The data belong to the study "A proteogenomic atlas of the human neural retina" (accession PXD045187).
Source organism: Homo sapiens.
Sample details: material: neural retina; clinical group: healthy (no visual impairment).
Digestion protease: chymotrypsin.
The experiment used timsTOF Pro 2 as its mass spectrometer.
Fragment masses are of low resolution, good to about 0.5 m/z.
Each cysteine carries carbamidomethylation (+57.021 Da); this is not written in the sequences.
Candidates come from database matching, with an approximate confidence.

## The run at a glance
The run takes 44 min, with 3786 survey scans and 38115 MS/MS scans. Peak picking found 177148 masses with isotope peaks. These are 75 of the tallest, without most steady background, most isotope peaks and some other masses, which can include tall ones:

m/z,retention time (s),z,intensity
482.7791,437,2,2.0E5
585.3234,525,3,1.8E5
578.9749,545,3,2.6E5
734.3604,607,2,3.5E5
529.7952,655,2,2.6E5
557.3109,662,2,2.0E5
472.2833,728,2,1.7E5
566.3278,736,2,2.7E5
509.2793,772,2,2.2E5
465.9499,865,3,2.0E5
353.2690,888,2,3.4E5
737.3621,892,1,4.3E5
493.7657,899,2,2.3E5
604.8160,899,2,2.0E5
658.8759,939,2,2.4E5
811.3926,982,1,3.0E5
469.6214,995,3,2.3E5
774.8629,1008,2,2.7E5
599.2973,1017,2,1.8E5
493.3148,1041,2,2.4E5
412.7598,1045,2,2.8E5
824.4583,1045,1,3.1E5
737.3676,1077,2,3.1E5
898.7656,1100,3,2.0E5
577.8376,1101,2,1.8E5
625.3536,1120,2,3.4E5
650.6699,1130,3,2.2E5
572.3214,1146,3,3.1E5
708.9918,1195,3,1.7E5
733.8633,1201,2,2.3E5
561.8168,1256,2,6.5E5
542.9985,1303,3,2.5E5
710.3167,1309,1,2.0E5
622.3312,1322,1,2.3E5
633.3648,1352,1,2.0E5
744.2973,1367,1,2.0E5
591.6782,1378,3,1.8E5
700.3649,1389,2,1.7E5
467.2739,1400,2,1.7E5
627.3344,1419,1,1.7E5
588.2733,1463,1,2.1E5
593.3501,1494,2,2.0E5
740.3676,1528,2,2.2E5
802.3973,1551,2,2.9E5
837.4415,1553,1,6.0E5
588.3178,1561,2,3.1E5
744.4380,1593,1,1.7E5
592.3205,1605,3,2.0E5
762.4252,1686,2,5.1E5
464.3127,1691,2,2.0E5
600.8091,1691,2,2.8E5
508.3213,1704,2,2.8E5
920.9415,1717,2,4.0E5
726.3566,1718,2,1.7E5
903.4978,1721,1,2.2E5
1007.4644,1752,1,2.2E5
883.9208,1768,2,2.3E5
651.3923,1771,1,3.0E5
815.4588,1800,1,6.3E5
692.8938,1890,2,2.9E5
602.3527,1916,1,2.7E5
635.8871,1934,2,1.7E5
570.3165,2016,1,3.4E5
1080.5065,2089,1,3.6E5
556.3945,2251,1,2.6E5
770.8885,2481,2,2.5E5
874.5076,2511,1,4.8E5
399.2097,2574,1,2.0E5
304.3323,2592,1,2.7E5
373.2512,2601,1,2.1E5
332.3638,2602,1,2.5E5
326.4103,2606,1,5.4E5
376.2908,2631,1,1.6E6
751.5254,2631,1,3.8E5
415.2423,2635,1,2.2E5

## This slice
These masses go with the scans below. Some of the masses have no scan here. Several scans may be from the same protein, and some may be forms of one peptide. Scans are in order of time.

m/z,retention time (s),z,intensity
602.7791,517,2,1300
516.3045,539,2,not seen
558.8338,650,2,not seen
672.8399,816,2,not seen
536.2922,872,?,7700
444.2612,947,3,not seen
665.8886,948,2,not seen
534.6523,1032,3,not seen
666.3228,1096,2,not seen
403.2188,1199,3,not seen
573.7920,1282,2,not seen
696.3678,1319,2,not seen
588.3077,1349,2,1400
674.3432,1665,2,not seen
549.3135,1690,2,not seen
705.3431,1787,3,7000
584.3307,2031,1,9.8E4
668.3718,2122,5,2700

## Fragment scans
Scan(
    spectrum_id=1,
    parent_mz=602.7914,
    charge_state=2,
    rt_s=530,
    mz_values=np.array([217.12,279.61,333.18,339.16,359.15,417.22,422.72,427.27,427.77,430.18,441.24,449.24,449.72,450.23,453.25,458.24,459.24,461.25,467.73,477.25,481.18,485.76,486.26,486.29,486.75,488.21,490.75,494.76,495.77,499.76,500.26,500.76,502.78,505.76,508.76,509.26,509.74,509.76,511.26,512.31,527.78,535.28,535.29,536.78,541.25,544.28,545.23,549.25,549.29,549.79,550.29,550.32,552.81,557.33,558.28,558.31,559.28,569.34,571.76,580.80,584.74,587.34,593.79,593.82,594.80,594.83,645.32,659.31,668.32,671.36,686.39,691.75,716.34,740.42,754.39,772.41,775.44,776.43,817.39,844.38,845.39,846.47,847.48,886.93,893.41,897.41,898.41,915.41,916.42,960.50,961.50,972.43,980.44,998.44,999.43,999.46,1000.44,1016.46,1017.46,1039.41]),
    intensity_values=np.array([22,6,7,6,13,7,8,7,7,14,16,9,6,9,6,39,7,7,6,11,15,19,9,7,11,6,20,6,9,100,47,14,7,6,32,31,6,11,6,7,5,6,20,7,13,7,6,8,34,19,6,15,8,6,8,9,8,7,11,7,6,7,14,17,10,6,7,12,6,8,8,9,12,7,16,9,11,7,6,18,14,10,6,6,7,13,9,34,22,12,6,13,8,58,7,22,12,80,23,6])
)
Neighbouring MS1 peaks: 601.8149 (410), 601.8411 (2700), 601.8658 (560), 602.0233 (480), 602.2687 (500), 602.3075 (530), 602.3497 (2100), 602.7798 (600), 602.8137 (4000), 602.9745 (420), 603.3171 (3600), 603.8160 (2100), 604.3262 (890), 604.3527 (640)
Suggested sequence: DENAKTGQATVA, 0.99
Source protein: Phosphoglycerate kinase 1 (PGK1, P00558)
Peaks accounted for:
- y8, 775.44
- y10, 960.50
- b3, 359.15
- b4, 430.18
- b5, 558.31
- b6, 659.31
- b7, 716.34
- b8, 844.38
- b9, 915.41
- b9 2+, 458.24
- b10, 1016.46
- b10 2+, 508.76
- b5-NH3, 541.25
- b9-H2O, 897.41
- b10-H2O, 998.44
- a2, 217.12
- precursor-H2O 2+, 593.82
- y8 13C, 776.43
- b9 13C, 916.42
- y10 13C, 961.50
- b10 13C, 1017.46

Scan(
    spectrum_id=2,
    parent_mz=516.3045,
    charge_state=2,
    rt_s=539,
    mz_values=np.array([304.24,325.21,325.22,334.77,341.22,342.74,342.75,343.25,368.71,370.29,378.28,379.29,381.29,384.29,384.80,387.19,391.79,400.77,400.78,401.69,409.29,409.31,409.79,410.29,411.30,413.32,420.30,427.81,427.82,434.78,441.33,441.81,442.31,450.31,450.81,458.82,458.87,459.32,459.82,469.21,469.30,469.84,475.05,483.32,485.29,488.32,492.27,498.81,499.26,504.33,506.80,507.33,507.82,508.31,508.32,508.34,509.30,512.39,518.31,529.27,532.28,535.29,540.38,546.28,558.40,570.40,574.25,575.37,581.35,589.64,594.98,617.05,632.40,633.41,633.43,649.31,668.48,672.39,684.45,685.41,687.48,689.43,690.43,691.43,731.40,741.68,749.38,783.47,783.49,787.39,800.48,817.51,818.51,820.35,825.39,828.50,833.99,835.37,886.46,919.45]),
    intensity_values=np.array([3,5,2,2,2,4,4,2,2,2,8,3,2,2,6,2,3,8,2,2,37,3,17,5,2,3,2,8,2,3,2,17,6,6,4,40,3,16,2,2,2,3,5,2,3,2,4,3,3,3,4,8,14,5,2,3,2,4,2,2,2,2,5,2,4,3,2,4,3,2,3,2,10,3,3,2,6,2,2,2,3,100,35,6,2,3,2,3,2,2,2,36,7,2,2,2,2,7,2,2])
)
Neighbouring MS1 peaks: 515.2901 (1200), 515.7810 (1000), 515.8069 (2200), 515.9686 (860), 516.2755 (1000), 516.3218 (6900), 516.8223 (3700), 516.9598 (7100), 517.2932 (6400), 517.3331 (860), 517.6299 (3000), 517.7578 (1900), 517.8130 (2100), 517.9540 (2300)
Suggested sequence: DVKGKRVVM, 0.99
Source protein: Phosphoglycerate kinase 1 (PGK1, P00558)
Peaks accounted for:
- y4, 504.33
- y5, 632.40
- y6, 689.43
- y7, 817.51
- y7 2+, 409.29
- y8 2+, 458.82
- b3, 343.25
- b6, 684.45
- b7, 783.47
- b8 2+, 441.81
- b3-H2O, 325.21
- y5 13C, 633.41
- y6 13C, 690.43
- y7 13C, 818.51

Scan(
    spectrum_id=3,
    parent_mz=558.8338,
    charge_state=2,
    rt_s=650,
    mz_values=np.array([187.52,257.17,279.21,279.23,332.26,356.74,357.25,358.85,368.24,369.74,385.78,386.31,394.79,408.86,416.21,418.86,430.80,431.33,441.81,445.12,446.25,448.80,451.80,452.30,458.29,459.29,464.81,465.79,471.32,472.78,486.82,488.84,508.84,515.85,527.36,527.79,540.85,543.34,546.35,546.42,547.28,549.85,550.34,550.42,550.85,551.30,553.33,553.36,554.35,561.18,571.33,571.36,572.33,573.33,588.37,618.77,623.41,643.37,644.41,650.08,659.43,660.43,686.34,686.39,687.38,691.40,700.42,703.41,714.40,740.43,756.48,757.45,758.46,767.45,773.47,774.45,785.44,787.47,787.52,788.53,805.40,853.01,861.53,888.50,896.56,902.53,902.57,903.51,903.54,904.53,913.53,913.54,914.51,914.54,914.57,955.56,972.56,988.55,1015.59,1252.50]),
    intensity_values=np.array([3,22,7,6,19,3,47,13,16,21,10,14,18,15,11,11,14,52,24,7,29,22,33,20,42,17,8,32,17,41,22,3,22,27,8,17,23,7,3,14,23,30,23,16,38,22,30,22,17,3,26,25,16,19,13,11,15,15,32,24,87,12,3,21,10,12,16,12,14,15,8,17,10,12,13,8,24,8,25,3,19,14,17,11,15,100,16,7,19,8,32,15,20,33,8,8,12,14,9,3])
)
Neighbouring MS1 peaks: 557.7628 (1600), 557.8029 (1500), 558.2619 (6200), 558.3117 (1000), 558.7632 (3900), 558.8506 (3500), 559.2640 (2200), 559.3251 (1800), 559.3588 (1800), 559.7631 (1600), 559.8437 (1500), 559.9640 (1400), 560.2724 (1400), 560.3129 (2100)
Suggested sequence: TLDKLDVKGK, 0.99
Source protein: Phosphoglycerate kinase 1 (PGK1, P00558)
Peaks accounted for:
- y3, 332.26
- y4, 431.33
- y5, 546.42
- y6, 659.43
- y7, 787.52
- y8, 902.53
- y8 2+, 451.80
- y9, 1015.59
- b4, 458.29
- b5, 571.33
- b6, 686.39
- b7, 785.44
- b8, 913.53
- b5-H2O, 553.33
- b7-H2O, 767.45
- b8-NH3, 896.56
- a5, 543.34
- precursor-H2O 2+, 549.85
- b4 13C, 459.29
- y6 13C, 660.43
- b6 13C, 687.38
- y7 13C, 788.53

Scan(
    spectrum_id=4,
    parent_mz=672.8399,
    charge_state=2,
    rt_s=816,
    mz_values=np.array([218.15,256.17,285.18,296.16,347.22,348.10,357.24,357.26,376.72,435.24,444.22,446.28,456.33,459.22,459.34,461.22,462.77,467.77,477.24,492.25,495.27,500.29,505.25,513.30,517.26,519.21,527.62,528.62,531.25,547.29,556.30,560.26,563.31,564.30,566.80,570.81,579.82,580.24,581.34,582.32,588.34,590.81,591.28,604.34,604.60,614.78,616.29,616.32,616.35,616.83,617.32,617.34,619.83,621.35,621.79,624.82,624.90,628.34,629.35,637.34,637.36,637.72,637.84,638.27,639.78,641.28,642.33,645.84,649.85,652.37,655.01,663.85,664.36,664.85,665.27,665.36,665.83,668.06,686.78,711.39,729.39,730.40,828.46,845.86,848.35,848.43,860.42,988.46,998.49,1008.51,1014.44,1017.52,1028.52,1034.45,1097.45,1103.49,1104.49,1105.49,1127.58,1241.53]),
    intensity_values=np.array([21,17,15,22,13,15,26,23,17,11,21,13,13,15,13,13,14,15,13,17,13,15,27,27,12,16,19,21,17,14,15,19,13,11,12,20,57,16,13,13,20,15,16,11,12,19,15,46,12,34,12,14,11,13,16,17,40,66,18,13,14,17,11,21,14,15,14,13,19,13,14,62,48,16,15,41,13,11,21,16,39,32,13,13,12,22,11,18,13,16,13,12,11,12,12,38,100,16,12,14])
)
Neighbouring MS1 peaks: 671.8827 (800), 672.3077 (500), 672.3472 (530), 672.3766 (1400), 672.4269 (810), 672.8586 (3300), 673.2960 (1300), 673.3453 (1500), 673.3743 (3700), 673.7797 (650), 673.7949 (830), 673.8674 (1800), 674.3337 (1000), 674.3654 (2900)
Suggested sequence: LKDCVGPEVEKA, 0.99
Source protein: Phosphoglycerate kinase 1 (PGK1, P00558)
Peaks accounted for:
- y2, 218.15
- y3, 347.22
- y4, 446.28
- y7, 729.39
- y8, 828.46
- y9, 988.46
- y10, 1103.49
- b3, 357.24
- b4, 517.26
- b5, 616.32
- b9, 998.49
- b10, 1127.58
- b11 2+, 628.34
- y7-H2O, 711.39
- a5, 588.34
- precursor-H2O 2+, 663.85

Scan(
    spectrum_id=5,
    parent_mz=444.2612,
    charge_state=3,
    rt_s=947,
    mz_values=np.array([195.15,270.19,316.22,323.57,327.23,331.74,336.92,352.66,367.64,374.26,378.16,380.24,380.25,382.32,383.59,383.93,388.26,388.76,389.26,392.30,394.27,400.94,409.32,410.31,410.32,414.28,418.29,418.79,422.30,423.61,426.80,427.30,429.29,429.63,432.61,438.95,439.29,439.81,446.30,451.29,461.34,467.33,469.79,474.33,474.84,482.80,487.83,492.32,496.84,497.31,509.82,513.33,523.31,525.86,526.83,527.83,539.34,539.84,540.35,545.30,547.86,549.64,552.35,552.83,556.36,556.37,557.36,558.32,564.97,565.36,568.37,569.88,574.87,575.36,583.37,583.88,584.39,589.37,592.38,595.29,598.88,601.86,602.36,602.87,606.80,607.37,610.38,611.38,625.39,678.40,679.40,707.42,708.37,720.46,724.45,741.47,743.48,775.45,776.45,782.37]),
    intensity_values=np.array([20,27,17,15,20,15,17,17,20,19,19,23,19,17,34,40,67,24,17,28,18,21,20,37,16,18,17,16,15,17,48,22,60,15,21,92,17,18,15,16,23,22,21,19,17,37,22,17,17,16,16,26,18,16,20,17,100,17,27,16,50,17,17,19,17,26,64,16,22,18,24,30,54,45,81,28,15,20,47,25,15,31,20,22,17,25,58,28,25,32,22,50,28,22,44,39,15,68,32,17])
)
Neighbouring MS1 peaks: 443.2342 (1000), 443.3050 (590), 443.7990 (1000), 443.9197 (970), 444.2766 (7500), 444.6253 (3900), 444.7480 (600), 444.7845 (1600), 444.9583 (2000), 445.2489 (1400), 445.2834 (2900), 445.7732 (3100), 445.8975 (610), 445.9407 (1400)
Suggested sequence: KVKAEPAKIEAF, 0.99
Source protein: Phosphoglycerate kinase 1 (PGK1, P00558)
Peaks accounted for:
- y5, 607.37
- y6, 678.40
- y7, 775.45
- y7 2+, 388.26
- y10 2+, 552.35
- y11 2+, 601.86
- b4, 427.30
- b5, 556.37
- b6 2+, 327.23
- b7, 724.45
- b8 2+, 426.80
- b10 2+, 547.86
- b11 2+, 583.37
- y7 13C, 776.45

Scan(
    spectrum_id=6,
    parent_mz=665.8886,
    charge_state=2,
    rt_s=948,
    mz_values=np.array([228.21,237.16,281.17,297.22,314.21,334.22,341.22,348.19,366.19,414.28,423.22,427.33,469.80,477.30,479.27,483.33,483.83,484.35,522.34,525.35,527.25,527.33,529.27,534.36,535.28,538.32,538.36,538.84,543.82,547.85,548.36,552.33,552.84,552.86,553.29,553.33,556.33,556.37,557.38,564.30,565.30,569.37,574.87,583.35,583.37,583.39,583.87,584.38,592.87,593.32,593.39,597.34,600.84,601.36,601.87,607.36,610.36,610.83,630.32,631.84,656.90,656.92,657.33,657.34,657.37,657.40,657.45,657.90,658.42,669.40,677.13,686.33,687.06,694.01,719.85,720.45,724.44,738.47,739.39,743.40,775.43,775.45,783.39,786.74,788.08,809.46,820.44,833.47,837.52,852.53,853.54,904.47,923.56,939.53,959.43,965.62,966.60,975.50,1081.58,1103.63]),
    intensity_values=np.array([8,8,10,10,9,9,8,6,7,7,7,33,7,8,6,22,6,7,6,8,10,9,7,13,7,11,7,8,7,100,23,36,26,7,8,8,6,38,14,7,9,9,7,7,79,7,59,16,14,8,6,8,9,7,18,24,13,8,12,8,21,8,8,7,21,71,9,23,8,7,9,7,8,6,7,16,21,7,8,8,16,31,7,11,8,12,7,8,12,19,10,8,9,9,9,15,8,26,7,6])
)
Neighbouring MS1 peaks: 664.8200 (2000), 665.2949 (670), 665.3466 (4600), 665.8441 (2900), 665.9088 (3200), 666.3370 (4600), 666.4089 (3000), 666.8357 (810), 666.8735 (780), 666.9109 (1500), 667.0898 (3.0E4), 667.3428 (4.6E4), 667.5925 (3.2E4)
Same neutral mass as scan 5, in a different charge state and at about the same time. Recurring here: that scan's b5, b7, b10 2+, b11 2+, y5, y7, y10 2+ and y11 2+.
Suggested sequence: KVKAEPAKIEAF, 0.99
Source protein: Phosphoglycerate kinase 1 (PGK1, P00558)
Peaks accounted for:
- y2, 237.16
- y3, 366.19
- y4, 479.27
- y5, 607.36
- y7, 775.45
- y8, 904.47
- y9, 975.50
- y10, 1103.63
- y10 2+, 552.33
- y11 2+, 601.87
- b2, 228.21
- b4, 427.33
- b5, 556.37
- b7, 724.44
- b8, 852.53
- b9, 965.62
- b10 2+, 547.85
- b11 2+, 583.37
- y3-H2O, 348.19
- b5-H2O, 538.32
- precursor-H2O 2+, 656.90
- b5 13C, 557.38
- b8 13C, 853.54
- b9 13C, 966.60

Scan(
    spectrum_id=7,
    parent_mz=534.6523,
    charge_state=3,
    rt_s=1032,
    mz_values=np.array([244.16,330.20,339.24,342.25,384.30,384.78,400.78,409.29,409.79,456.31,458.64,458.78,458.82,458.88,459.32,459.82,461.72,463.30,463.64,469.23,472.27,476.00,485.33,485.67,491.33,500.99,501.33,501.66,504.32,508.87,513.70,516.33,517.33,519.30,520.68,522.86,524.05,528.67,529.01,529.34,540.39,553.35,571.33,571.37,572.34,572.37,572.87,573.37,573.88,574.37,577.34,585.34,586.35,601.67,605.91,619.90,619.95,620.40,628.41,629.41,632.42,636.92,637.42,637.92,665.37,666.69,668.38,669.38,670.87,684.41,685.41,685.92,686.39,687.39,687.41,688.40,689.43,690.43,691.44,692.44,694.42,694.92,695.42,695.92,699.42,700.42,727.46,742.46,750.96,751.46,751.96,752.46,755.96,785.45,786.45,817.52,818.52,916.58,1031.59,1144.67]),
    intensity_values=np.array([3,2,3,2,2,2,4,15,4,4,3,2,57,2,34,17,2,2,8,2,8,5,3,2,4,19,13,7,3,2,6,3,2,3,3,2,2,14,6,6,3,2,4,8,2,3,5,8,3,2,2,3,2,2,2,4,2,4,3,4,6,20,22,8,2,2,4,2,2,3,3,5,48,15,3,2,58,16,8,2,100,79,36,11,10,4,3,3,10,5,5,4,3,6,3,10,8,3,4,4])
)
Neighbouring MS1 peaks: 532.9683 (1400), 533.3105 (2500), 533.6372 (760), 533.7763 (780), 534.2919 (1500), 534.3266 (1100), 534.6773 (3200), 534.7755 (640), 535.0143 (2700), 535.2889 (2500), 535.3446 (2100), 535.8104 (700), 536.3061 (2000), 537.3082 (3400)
Relative to scan 3, the neutral mass is about 485.28 Da heavier. Recurring here: scan 3's b5, b6 and b7. Shifted by that mass, divided by the ion's charge: scan 3's y3 to 817.52 (y7 here), y4 to 916.58 (y8 here), y5 to 1031.59 (y9 here), y6 to 1144.67 (y10 here), y8 2+ to 694.42 (y12 2+ here).
Suggested sequence: TLDKLDVKGKRVVM, 0.99
Source protein: Phosphoglycerate kinase 1 (PGK1, P00558)
Peaks accounted for:
- y4, 504.32
- y5, 632.42
- y6, 689.43
- y7, 817.52
- y7 2+, 409.29
- y8, 916.58
- y8 2+, 458.82
- y9, 1031.59
- y10, 1144.67
- y11 2+, 636.92
- y12 2+, 694.42
- y12 3+, 463.64
- y13 2+, 750.96
- y13 3+, 500.99
- b5, 571.37
- b6, 686.39
- b7, 785.45
- precursor-H2O 3+, 528.67
- b5 13C, 572.34
- b6 13C, 687.39
- y6 13C, 690.43
- b7 13C, 786.45

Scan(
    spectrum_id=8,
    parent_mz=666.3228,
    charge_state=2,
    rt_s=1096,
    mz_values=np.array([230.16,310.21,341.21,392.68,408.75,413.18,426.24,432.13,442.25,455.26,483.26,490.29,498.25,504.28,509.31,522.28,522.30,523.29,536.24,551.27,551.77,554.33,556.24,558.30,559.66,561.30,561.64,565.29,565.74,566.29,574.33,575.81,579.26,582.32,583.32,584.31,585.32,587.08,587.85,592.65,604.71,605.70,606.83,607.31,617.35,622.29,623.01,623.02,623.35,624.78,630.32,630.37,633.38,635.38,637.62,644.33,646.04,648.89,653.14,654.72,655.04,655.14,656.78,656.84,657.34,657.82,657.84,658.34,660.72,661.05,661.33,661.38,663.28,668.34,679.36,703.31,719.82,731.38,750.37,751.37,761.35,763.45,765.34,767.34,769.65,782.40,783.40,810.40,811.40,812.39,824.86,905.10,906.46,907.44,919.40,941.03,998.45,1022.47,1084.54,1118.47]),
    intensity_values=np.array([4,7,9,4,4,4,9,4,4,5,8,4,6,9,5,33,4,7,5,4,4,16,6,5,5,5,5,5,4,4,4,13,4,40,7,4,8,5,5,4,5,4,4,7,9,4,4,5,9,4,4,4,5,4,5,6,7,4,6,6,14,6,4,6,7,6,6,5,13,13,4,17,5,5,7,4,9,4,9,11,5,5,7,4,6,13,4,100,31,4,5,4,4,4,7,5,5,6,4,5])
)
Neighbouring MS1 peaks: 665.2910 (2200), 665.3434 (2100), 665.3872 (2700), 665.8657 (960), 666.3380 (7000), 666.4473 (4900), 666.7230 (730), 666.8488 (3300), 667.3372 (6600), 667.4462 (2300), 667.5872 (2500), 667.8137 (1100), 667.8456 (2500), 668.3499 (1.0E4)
Suggested sequence: GRPDGVPMPDKY, 0.99
Source protein: Phosphoglycerate kinase 1 (PGK1, P00558) (or a close relative)
Peaks accounted for:
- y2, 310.21
- y4, 522.28
- y6, 750.37
- y8, 906.46
- y10, 1118.47
- b4, 426.24
- b5, 483.26
- b6, 582.32
- b7, 679.36
- b8, 810.40
- b9, 907.44
- b10, 1022.47
- b11 2+, 575.81
- y4-H2O, 504.28
- b6-NH3, 565.29
- b7-H2O, 661.38
- a5, 455.26
- a6, 554.33
- a8, 782.40
- b6 13C, 583.32
- b8 13C, 811.40

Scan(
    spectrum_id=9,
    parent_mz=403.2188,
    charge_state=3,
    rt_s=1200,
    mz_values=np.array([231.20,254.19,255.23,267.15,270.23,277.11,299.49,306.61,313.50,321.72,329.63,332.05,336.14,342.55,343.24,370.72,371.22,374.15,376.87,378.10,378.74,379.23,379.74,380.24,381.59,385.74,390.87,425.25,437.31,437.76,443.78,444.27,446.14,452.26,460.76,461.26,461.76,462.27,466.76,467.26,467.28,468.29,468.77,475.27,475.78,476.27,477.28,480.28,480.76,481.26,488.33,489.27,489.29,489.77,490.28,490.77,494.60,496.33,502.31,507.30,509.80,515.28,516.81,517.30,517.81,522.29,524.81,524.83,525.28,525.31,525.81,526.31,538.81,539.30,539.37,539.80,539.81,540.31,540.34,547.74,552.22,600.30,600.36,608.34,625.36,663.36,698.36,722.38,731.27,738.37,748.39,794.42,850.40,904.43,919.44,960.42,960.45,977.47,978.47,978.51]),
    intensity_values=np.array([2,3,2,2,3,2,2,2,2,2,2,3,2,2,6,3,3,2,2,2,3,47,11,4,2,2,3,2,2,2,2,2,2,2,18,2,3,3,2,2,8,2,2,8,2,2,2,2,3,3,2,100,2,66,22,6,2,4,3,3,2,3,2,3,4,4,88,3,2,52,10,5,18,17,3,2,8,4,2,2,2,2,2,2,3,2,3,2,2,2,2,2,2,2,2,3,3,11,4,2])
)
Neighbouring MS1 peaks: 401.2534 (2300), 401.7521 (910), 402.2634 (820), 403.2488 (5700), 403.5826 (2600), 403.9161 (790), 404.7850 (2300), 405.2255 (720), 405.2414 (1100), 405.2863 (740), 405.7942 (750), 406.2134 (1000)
Suggested sequence: no peptide assigned

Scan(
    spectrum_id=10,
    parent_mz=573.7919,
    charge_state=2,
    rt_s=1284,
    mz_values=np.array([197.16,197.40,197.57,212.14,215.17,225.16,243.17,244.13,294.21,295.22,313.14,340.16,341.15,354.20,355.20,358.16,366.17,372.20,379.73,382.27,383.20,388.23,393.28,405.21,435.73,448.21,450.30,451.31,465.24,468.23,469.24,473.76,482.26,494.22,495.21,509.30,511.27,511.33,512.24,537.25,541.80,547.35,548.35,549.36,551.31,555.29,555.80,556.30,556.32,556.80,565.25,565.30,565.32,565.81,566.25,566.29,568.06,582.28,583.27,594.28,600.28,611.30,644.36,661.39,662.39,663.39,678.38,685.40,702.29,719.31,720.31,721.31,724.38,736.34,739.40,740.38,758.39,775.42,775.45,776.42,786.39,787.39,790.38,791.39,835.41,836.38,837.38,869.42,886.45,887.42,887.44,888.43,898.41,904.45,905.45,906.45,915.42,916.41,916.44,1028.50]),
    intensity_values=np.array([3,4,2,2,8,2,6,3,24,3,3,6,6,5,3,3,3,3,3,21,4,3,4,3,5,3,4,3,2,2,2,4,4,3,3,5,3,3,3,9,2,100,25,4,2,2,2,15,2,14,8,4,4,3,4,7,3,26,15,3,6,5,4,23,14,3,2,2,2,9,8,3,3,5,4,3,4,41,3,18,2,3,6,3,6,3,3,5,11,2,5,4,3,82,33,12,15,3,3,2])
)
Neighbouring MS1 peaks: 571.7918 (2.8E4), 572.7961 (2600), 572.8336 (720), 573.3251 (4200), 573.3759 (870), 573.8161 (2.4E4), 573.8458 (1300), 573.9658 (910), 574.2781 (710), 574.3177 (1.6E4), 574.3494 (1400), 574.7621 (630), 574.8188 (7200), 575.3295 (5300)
Suggested sequence: EIENNPGVKF, 0.99
Source protein: Hepatoma-derived growth factor-related protein 3 (HDGFL3, Q9Y3E1)
Peaks accounted for:
- y2, 294.21
- y3, 393.28
- y4, 450.30
- y5, 547.35
- y6, 661.39
- y7, 775.42
- y8, 904.45
- b2, 243.17
- b3, 372.20
- b5, 600.28
- y6-NH3, 644.36
- y7-NH3, 758.39
- y8-H2O, 886.45
- b2-H2O, 225.16
- b3-H2O, 354.20
- b4-H2O, 468.23
- b4-NH3, 469.24
- b5-H2O, 582.28
- b7-H2O, 736.34
- b8-H2O, 835.41
- a2, 215.17
- y5 13C, 548.35
- y8 13C, 905.45

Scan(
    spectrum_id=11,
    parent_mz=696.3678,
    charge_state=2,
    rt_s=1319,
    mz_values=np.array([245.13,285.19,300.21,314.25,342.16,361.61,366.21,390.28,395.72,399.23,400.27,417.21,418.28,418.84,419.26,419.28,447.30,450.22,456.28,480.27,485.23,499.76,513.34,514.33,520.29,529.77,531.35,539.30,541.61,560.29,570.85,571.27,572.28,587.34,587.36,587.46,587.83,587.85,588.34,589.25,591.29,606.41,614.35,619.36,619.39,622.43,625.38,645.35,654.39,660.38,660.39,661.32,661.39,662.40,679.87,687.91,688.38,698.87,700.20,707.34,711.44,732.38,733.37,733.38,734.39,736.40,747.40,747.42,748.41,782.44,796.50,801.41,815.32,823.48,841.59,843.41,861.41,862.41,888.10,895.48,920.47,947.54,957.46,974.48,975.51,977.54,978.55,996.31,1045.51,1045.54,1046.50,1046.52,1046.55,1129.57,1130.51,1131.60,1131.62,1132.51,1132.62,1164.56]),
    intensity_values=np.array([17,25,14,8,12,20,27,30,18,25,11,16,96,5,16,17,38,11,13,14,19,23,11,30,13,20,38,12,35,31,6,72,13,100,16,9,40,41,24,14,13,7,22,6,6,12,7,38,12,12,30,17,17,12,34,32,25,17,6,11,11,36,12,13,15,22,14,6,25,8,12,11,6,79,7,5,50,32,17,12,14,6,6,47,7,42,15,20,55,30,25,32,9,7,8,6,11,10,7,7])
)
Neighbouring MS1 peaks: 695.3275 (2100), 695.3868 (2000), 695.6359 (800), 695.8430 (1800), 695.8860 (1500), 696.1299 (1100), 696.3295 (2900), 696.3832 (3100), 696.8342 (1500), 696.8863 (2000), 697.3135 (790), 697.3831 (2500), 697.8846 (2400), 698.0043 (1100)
Suggested sequence: FAKALESPERPF, 0.99
Source protein: Phosphoglycerate kinase 1 (PGK1, P00558)
Peaks accounted for:
- y3, 419.28
- y5, 645.35
- y6, 732.38
- y7, 861.41
- y8, 974.48
- y9, 1045.51
- y10 2+, 587.34
- b4, 418.28
- b5, 531.35
- b6, 660.39
- b7, 747.40
- b10, 1129.57
- y2-H2O, 245.13
- y7-H2O, 843.41
- y8-NH3, 957.46
- b5-H2O, 513.34
- b5-NH3, 514.33
- a4, 390.28
- y6 13C, 733.37
- y7 13C, 862.41
- y8 13C, 975.51

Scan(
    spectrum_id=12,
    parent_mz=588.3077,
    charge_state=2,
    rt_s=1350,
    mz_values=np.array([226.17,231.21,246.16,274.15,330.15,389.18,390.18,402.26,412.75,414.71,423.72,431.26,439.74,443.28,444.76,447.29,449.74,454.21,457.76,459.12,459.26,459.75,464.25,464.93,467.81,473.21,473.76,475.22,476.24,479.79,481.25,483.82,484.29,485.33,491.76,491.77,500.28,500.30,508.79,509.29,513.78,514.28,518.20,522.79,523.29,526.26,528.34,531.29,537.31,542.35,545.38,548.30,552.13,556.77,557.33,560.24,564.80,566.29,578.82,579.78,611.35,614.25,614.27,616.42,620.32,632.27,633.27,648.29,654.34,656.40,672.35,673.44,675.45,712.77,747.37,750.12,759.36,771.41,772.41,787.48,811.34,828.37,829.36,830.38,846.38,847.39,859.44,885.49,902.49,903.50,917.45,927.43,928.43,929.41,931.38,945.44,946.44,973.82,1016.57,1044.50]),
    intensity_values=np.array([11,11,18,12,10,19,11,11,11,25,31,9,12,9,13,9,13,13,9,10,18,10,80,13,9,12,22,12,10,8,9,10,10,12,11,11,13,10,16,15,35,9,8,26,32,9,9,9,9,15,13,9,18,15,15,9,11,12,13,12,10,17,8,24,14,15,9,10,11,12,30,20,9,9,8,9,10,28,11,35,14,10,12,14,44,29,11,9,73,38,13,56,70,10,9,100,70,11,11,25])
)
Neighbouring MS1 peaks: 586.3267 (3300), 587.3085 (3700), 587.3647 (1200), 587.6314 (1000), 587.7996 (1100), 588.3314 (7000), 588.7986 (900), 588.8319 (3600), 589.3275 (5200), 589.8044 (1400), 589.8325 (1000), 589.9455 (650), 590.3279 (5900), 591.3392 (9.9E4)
Suggested sequence: CLDNGAKSVVL, 0.99
Source protein: Phosphoglycerate kinase 1 (PGK1, P00558)
Peaks accounted for:
- y2, 231.21
- y5, 545.38
- y6, 616.42
- y7, 673.44
- y8, 787.48
- y9, 902.49
- b2, 274.15
- b3, 389.18
- b5, 560.24
- b7, 759.36
- b8, 846.38
- b8 2+, 423.72
- b9, 945.44
- b10, 1044.50
- y5-NH3, 528.34
- y7-NH3, 656.40
- y9-NH3, 885.49
- b6-NH3, 614.25
- b8-H2O, 828.37
- b8-NH3, 829.36
- b9-H2O, 927.43
- b9-NH3, 928.43
- a2, 246.16
- a4, 475.22
- b8 13C, 847.39
- y9 13C, 903.50
- b9-NH3 13C, 929.41
- b9 13C, 946.44

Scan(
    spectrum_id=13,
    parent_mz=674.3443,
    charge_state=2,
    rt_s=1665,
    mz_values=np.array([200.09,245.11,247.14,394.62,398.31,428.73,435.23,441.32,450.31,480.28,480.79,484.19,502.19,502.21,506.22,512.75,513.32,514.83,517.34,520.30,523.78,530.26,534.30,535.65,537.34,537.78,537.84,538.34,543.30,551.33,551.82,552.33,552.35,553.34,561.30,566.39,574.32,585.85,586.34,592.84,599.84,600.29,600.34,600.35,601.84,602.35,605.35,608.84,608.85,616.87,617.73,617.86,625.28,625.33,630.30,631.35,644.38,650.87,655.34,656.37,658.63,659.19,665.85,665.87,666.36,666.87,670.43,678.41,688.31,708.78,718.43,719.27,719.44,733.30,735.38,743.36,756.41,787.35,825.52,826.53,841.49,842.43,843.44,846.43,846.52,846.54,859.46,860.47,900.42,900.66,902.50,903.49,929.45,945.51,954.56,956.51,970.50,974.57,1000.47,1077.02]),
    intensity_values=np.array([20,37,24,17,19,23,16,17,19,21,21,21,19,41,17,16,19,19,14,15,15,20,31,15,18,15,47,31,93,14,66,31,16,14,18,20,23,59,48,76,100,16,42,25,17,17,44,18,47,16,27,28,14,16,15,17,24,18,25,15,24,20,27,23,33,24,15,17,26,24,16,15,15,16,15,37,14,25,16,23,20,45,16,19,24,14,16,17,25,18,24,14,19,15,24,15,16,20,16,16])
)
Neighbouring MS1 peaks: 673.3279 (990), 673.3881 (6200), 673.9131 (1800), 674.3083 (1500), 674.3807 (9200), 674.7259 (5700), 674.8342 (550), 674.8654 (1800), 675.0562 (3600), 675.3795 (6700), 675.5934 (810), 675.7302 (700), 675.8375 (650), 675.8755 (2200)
Suggested sequence: DEEGAKIVKDLM, 0.75; alternatively DEEGAKIVKDIM, 0.20
The sequence fits with Ile and with Leu.
Source protein: Phosphoglycerate kinase 1 (PGK1, P00558) (or a close relative)
Peaks accounted for, taking the likeliest candidate:
- y4, 506.22
- y5, 605.35
- y6, 718.43
- y7, 846.52
- y9, 974.57
- y10 2+, 552.33
- y11 2+, 616.87
- b2, 245.11
- b5, 502.21
- b6, 630.30
- b7, 743.36
- b8, 842.43
- b9, 970.50
- b11 2+, 599.84
- b5-H2O, 484.19
- b10 2+ or y10-H2O 2+, 543.30
- b8 13C, 843.44

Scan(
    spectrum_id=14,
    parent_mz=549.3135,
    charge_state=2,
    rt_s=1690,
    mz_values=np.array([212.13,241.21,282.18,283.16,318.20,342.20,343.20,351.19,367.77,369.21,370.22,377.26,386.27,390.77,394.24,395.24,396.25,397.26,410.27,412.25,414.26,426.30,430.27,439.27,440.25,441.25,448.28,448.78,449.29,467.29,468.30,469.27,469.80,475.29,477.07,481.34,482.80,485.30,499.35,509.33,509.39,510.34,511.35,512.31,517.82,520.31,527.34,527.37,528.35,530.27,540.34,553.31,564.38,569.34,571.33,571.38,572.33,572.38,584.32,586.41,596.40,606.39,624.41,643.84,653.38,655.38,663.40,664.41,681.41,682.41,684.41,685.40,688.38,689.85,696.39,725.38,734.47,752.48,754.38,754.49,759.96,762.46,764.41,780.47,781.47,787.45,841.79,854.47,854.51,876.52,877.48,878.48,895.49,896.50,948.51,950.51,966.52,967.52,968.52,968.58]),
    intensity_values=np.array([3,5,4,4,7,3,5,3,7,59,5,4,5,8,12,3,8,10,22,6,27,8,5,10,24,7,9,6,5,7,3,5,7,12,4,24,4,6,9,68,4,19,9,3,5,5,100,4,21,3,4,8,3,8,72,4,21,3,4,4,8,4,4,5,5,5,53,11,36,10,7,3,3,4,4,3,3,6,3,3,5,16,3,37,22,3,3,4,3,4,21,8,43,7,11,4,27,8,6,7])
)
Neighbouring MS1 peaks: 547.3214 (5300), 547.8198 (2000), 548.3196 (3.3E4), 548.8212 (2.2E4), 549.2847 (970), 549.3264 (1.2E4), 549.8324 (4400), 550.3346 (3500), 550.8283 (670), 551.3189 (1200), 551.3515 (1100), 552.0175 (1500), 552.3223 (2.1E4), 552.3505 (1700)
Suggested sequence: EGKVLPGVDAL, 0.99
Source protein: Phosphoglycerate kinase 1 (PGK1, P00558)
Peaks accounted for:
- y3, 318.20
- y6, 571.33
- y7, 684.41
- b4, 414.26
- b5, 527.34
- b6, 624.41
- b7, 681.41
- b8, 780.47
- b9, 895.49
- b9 2+, 448.28
- b10, 966.52
- y6-H2O, 553.31
- b4-H2O, 396.25
- b4-NH3, 397.26
- b5-H2O, 509.33
- b6-H2O, 606.39
- b7-H2O, 663.40
- b8-H2O, 762.46
- b9-H2O, 877.48
- b10-H2O, 948.51
- a4, 386.27
- a5, 499.35
- a6, 596.40
- b7 13C, 682.41
- y7 13C, 685.40
- b8 13C, 781.47
- b9 13C, 896.50
- b10 13C, 967.52

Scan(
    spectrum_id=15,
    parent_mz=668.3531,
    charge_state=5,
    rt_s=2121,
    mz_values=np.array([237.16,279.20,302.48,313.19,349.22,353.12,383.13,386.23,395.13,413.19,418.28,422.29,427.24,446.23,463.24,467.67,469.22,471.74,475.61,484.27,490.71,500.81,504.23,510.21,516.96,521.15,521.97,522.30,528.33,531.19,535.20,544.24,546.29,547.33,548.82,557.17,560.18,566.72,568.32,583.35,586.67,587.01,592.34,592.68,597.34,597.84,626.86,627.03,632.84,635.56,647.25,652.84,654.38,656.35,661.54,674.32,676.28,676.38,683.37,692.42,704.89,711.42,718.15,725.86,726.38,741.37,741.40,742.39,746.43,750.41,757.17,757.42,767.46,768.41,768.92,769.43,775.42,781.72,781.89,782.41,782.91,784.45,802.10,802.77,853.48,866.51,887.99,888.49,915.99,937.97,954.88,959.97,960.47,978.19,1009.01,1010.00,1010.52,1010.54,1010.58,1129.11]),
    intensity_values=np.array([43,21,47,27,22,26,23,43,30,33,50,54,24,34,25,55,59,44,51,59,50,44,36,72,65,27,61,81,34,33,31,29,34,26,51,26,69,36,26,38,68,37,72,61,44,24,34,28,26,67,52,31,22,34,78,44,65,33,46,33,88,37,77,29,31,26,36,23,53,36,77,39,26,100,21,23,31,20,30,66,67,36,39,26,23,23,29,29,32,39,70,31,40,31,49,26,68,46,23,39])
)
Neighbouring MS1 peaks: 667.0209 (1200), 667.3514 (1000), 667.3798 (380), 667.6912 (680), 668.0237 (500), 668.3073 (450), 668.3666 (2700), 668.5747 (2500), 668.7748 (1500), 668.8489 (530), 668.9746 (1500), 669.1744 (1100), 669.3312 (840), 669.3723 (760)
Suggested sequence: KGYPHWPARIDELPEGAVKPPANKYPIFF, 0.99
Source protein: Hepatoma-derived growth factor-related protein 3 (HDGFL3, Q9Y3E1)
Peaks accounted for:
- y2, 313.19
- y16 2+, 887.99
- b3, 349.22
- b4, 446.23
- b5, 583.35
- b7, 866.51
- b12 2+, 725.86
- a6, 741.37
- b11 2+ or y11 2+, 661.54
- y18 2+ or b18 2+, 1009.01

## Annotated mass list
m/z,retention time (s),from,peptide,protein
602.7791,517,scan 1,DENAKTGQATVA,PGK1
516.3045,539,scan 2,DVKGKRVVM,PGK1
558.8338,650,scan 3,TLDKLDVKGK,PGK1
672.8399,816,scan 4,LKDCVGPEVEKA,PGK1
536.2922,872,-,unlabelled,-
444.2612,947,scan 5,KVKAEPAKIEAF,PGK1
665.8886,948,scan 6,KVKAEPAKIEAF,PGK1
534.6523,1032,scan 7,TLDKLDVKGKRVVM,PGK1
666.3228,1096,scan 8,GRPDGVPMPDKY,PGK1 (or a close relative)
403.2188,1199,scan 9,unlabelled,-
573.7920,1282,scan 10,EIENNPGVKF,HDGFL3
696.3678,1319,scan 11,FAKALESPERPF,PGK1
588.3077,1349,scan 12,CLDNGAKSVVL,PGK1
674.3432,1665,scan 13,DEEGAKIVKDLM (I or L uncertain),PGK1 (or a close relative)
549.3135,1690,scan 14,EGKVLPGVDAL,PGK1
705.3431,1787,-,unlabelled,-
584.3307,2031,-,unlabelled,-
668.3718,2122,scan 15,KGYPHWPARIDELPEGAVKPPANKYPIFF,HDGFL3

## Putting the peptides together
- Scans 1, 2, 3, 4, 5, 6, 7, 8, 11, 12, 13 and 14: 11 peptides of Phosphoglycerate kinase 1 (PGK1, P00558). These scans cover residues 8-21, 50-60, 65-76, 96-107, 139-150, 197-208, 259-270, 293-304 and 404-414 of its 417 residues. 2 of the peptides could also come from a close relative.
- Scans 10 and 15: 2 peptides of Hepatoma-derived growth factor-related protein 3 (HDGFL3, Q9Y3E1). These scans cover residues 20-48 and 87-96 of its 203 residues.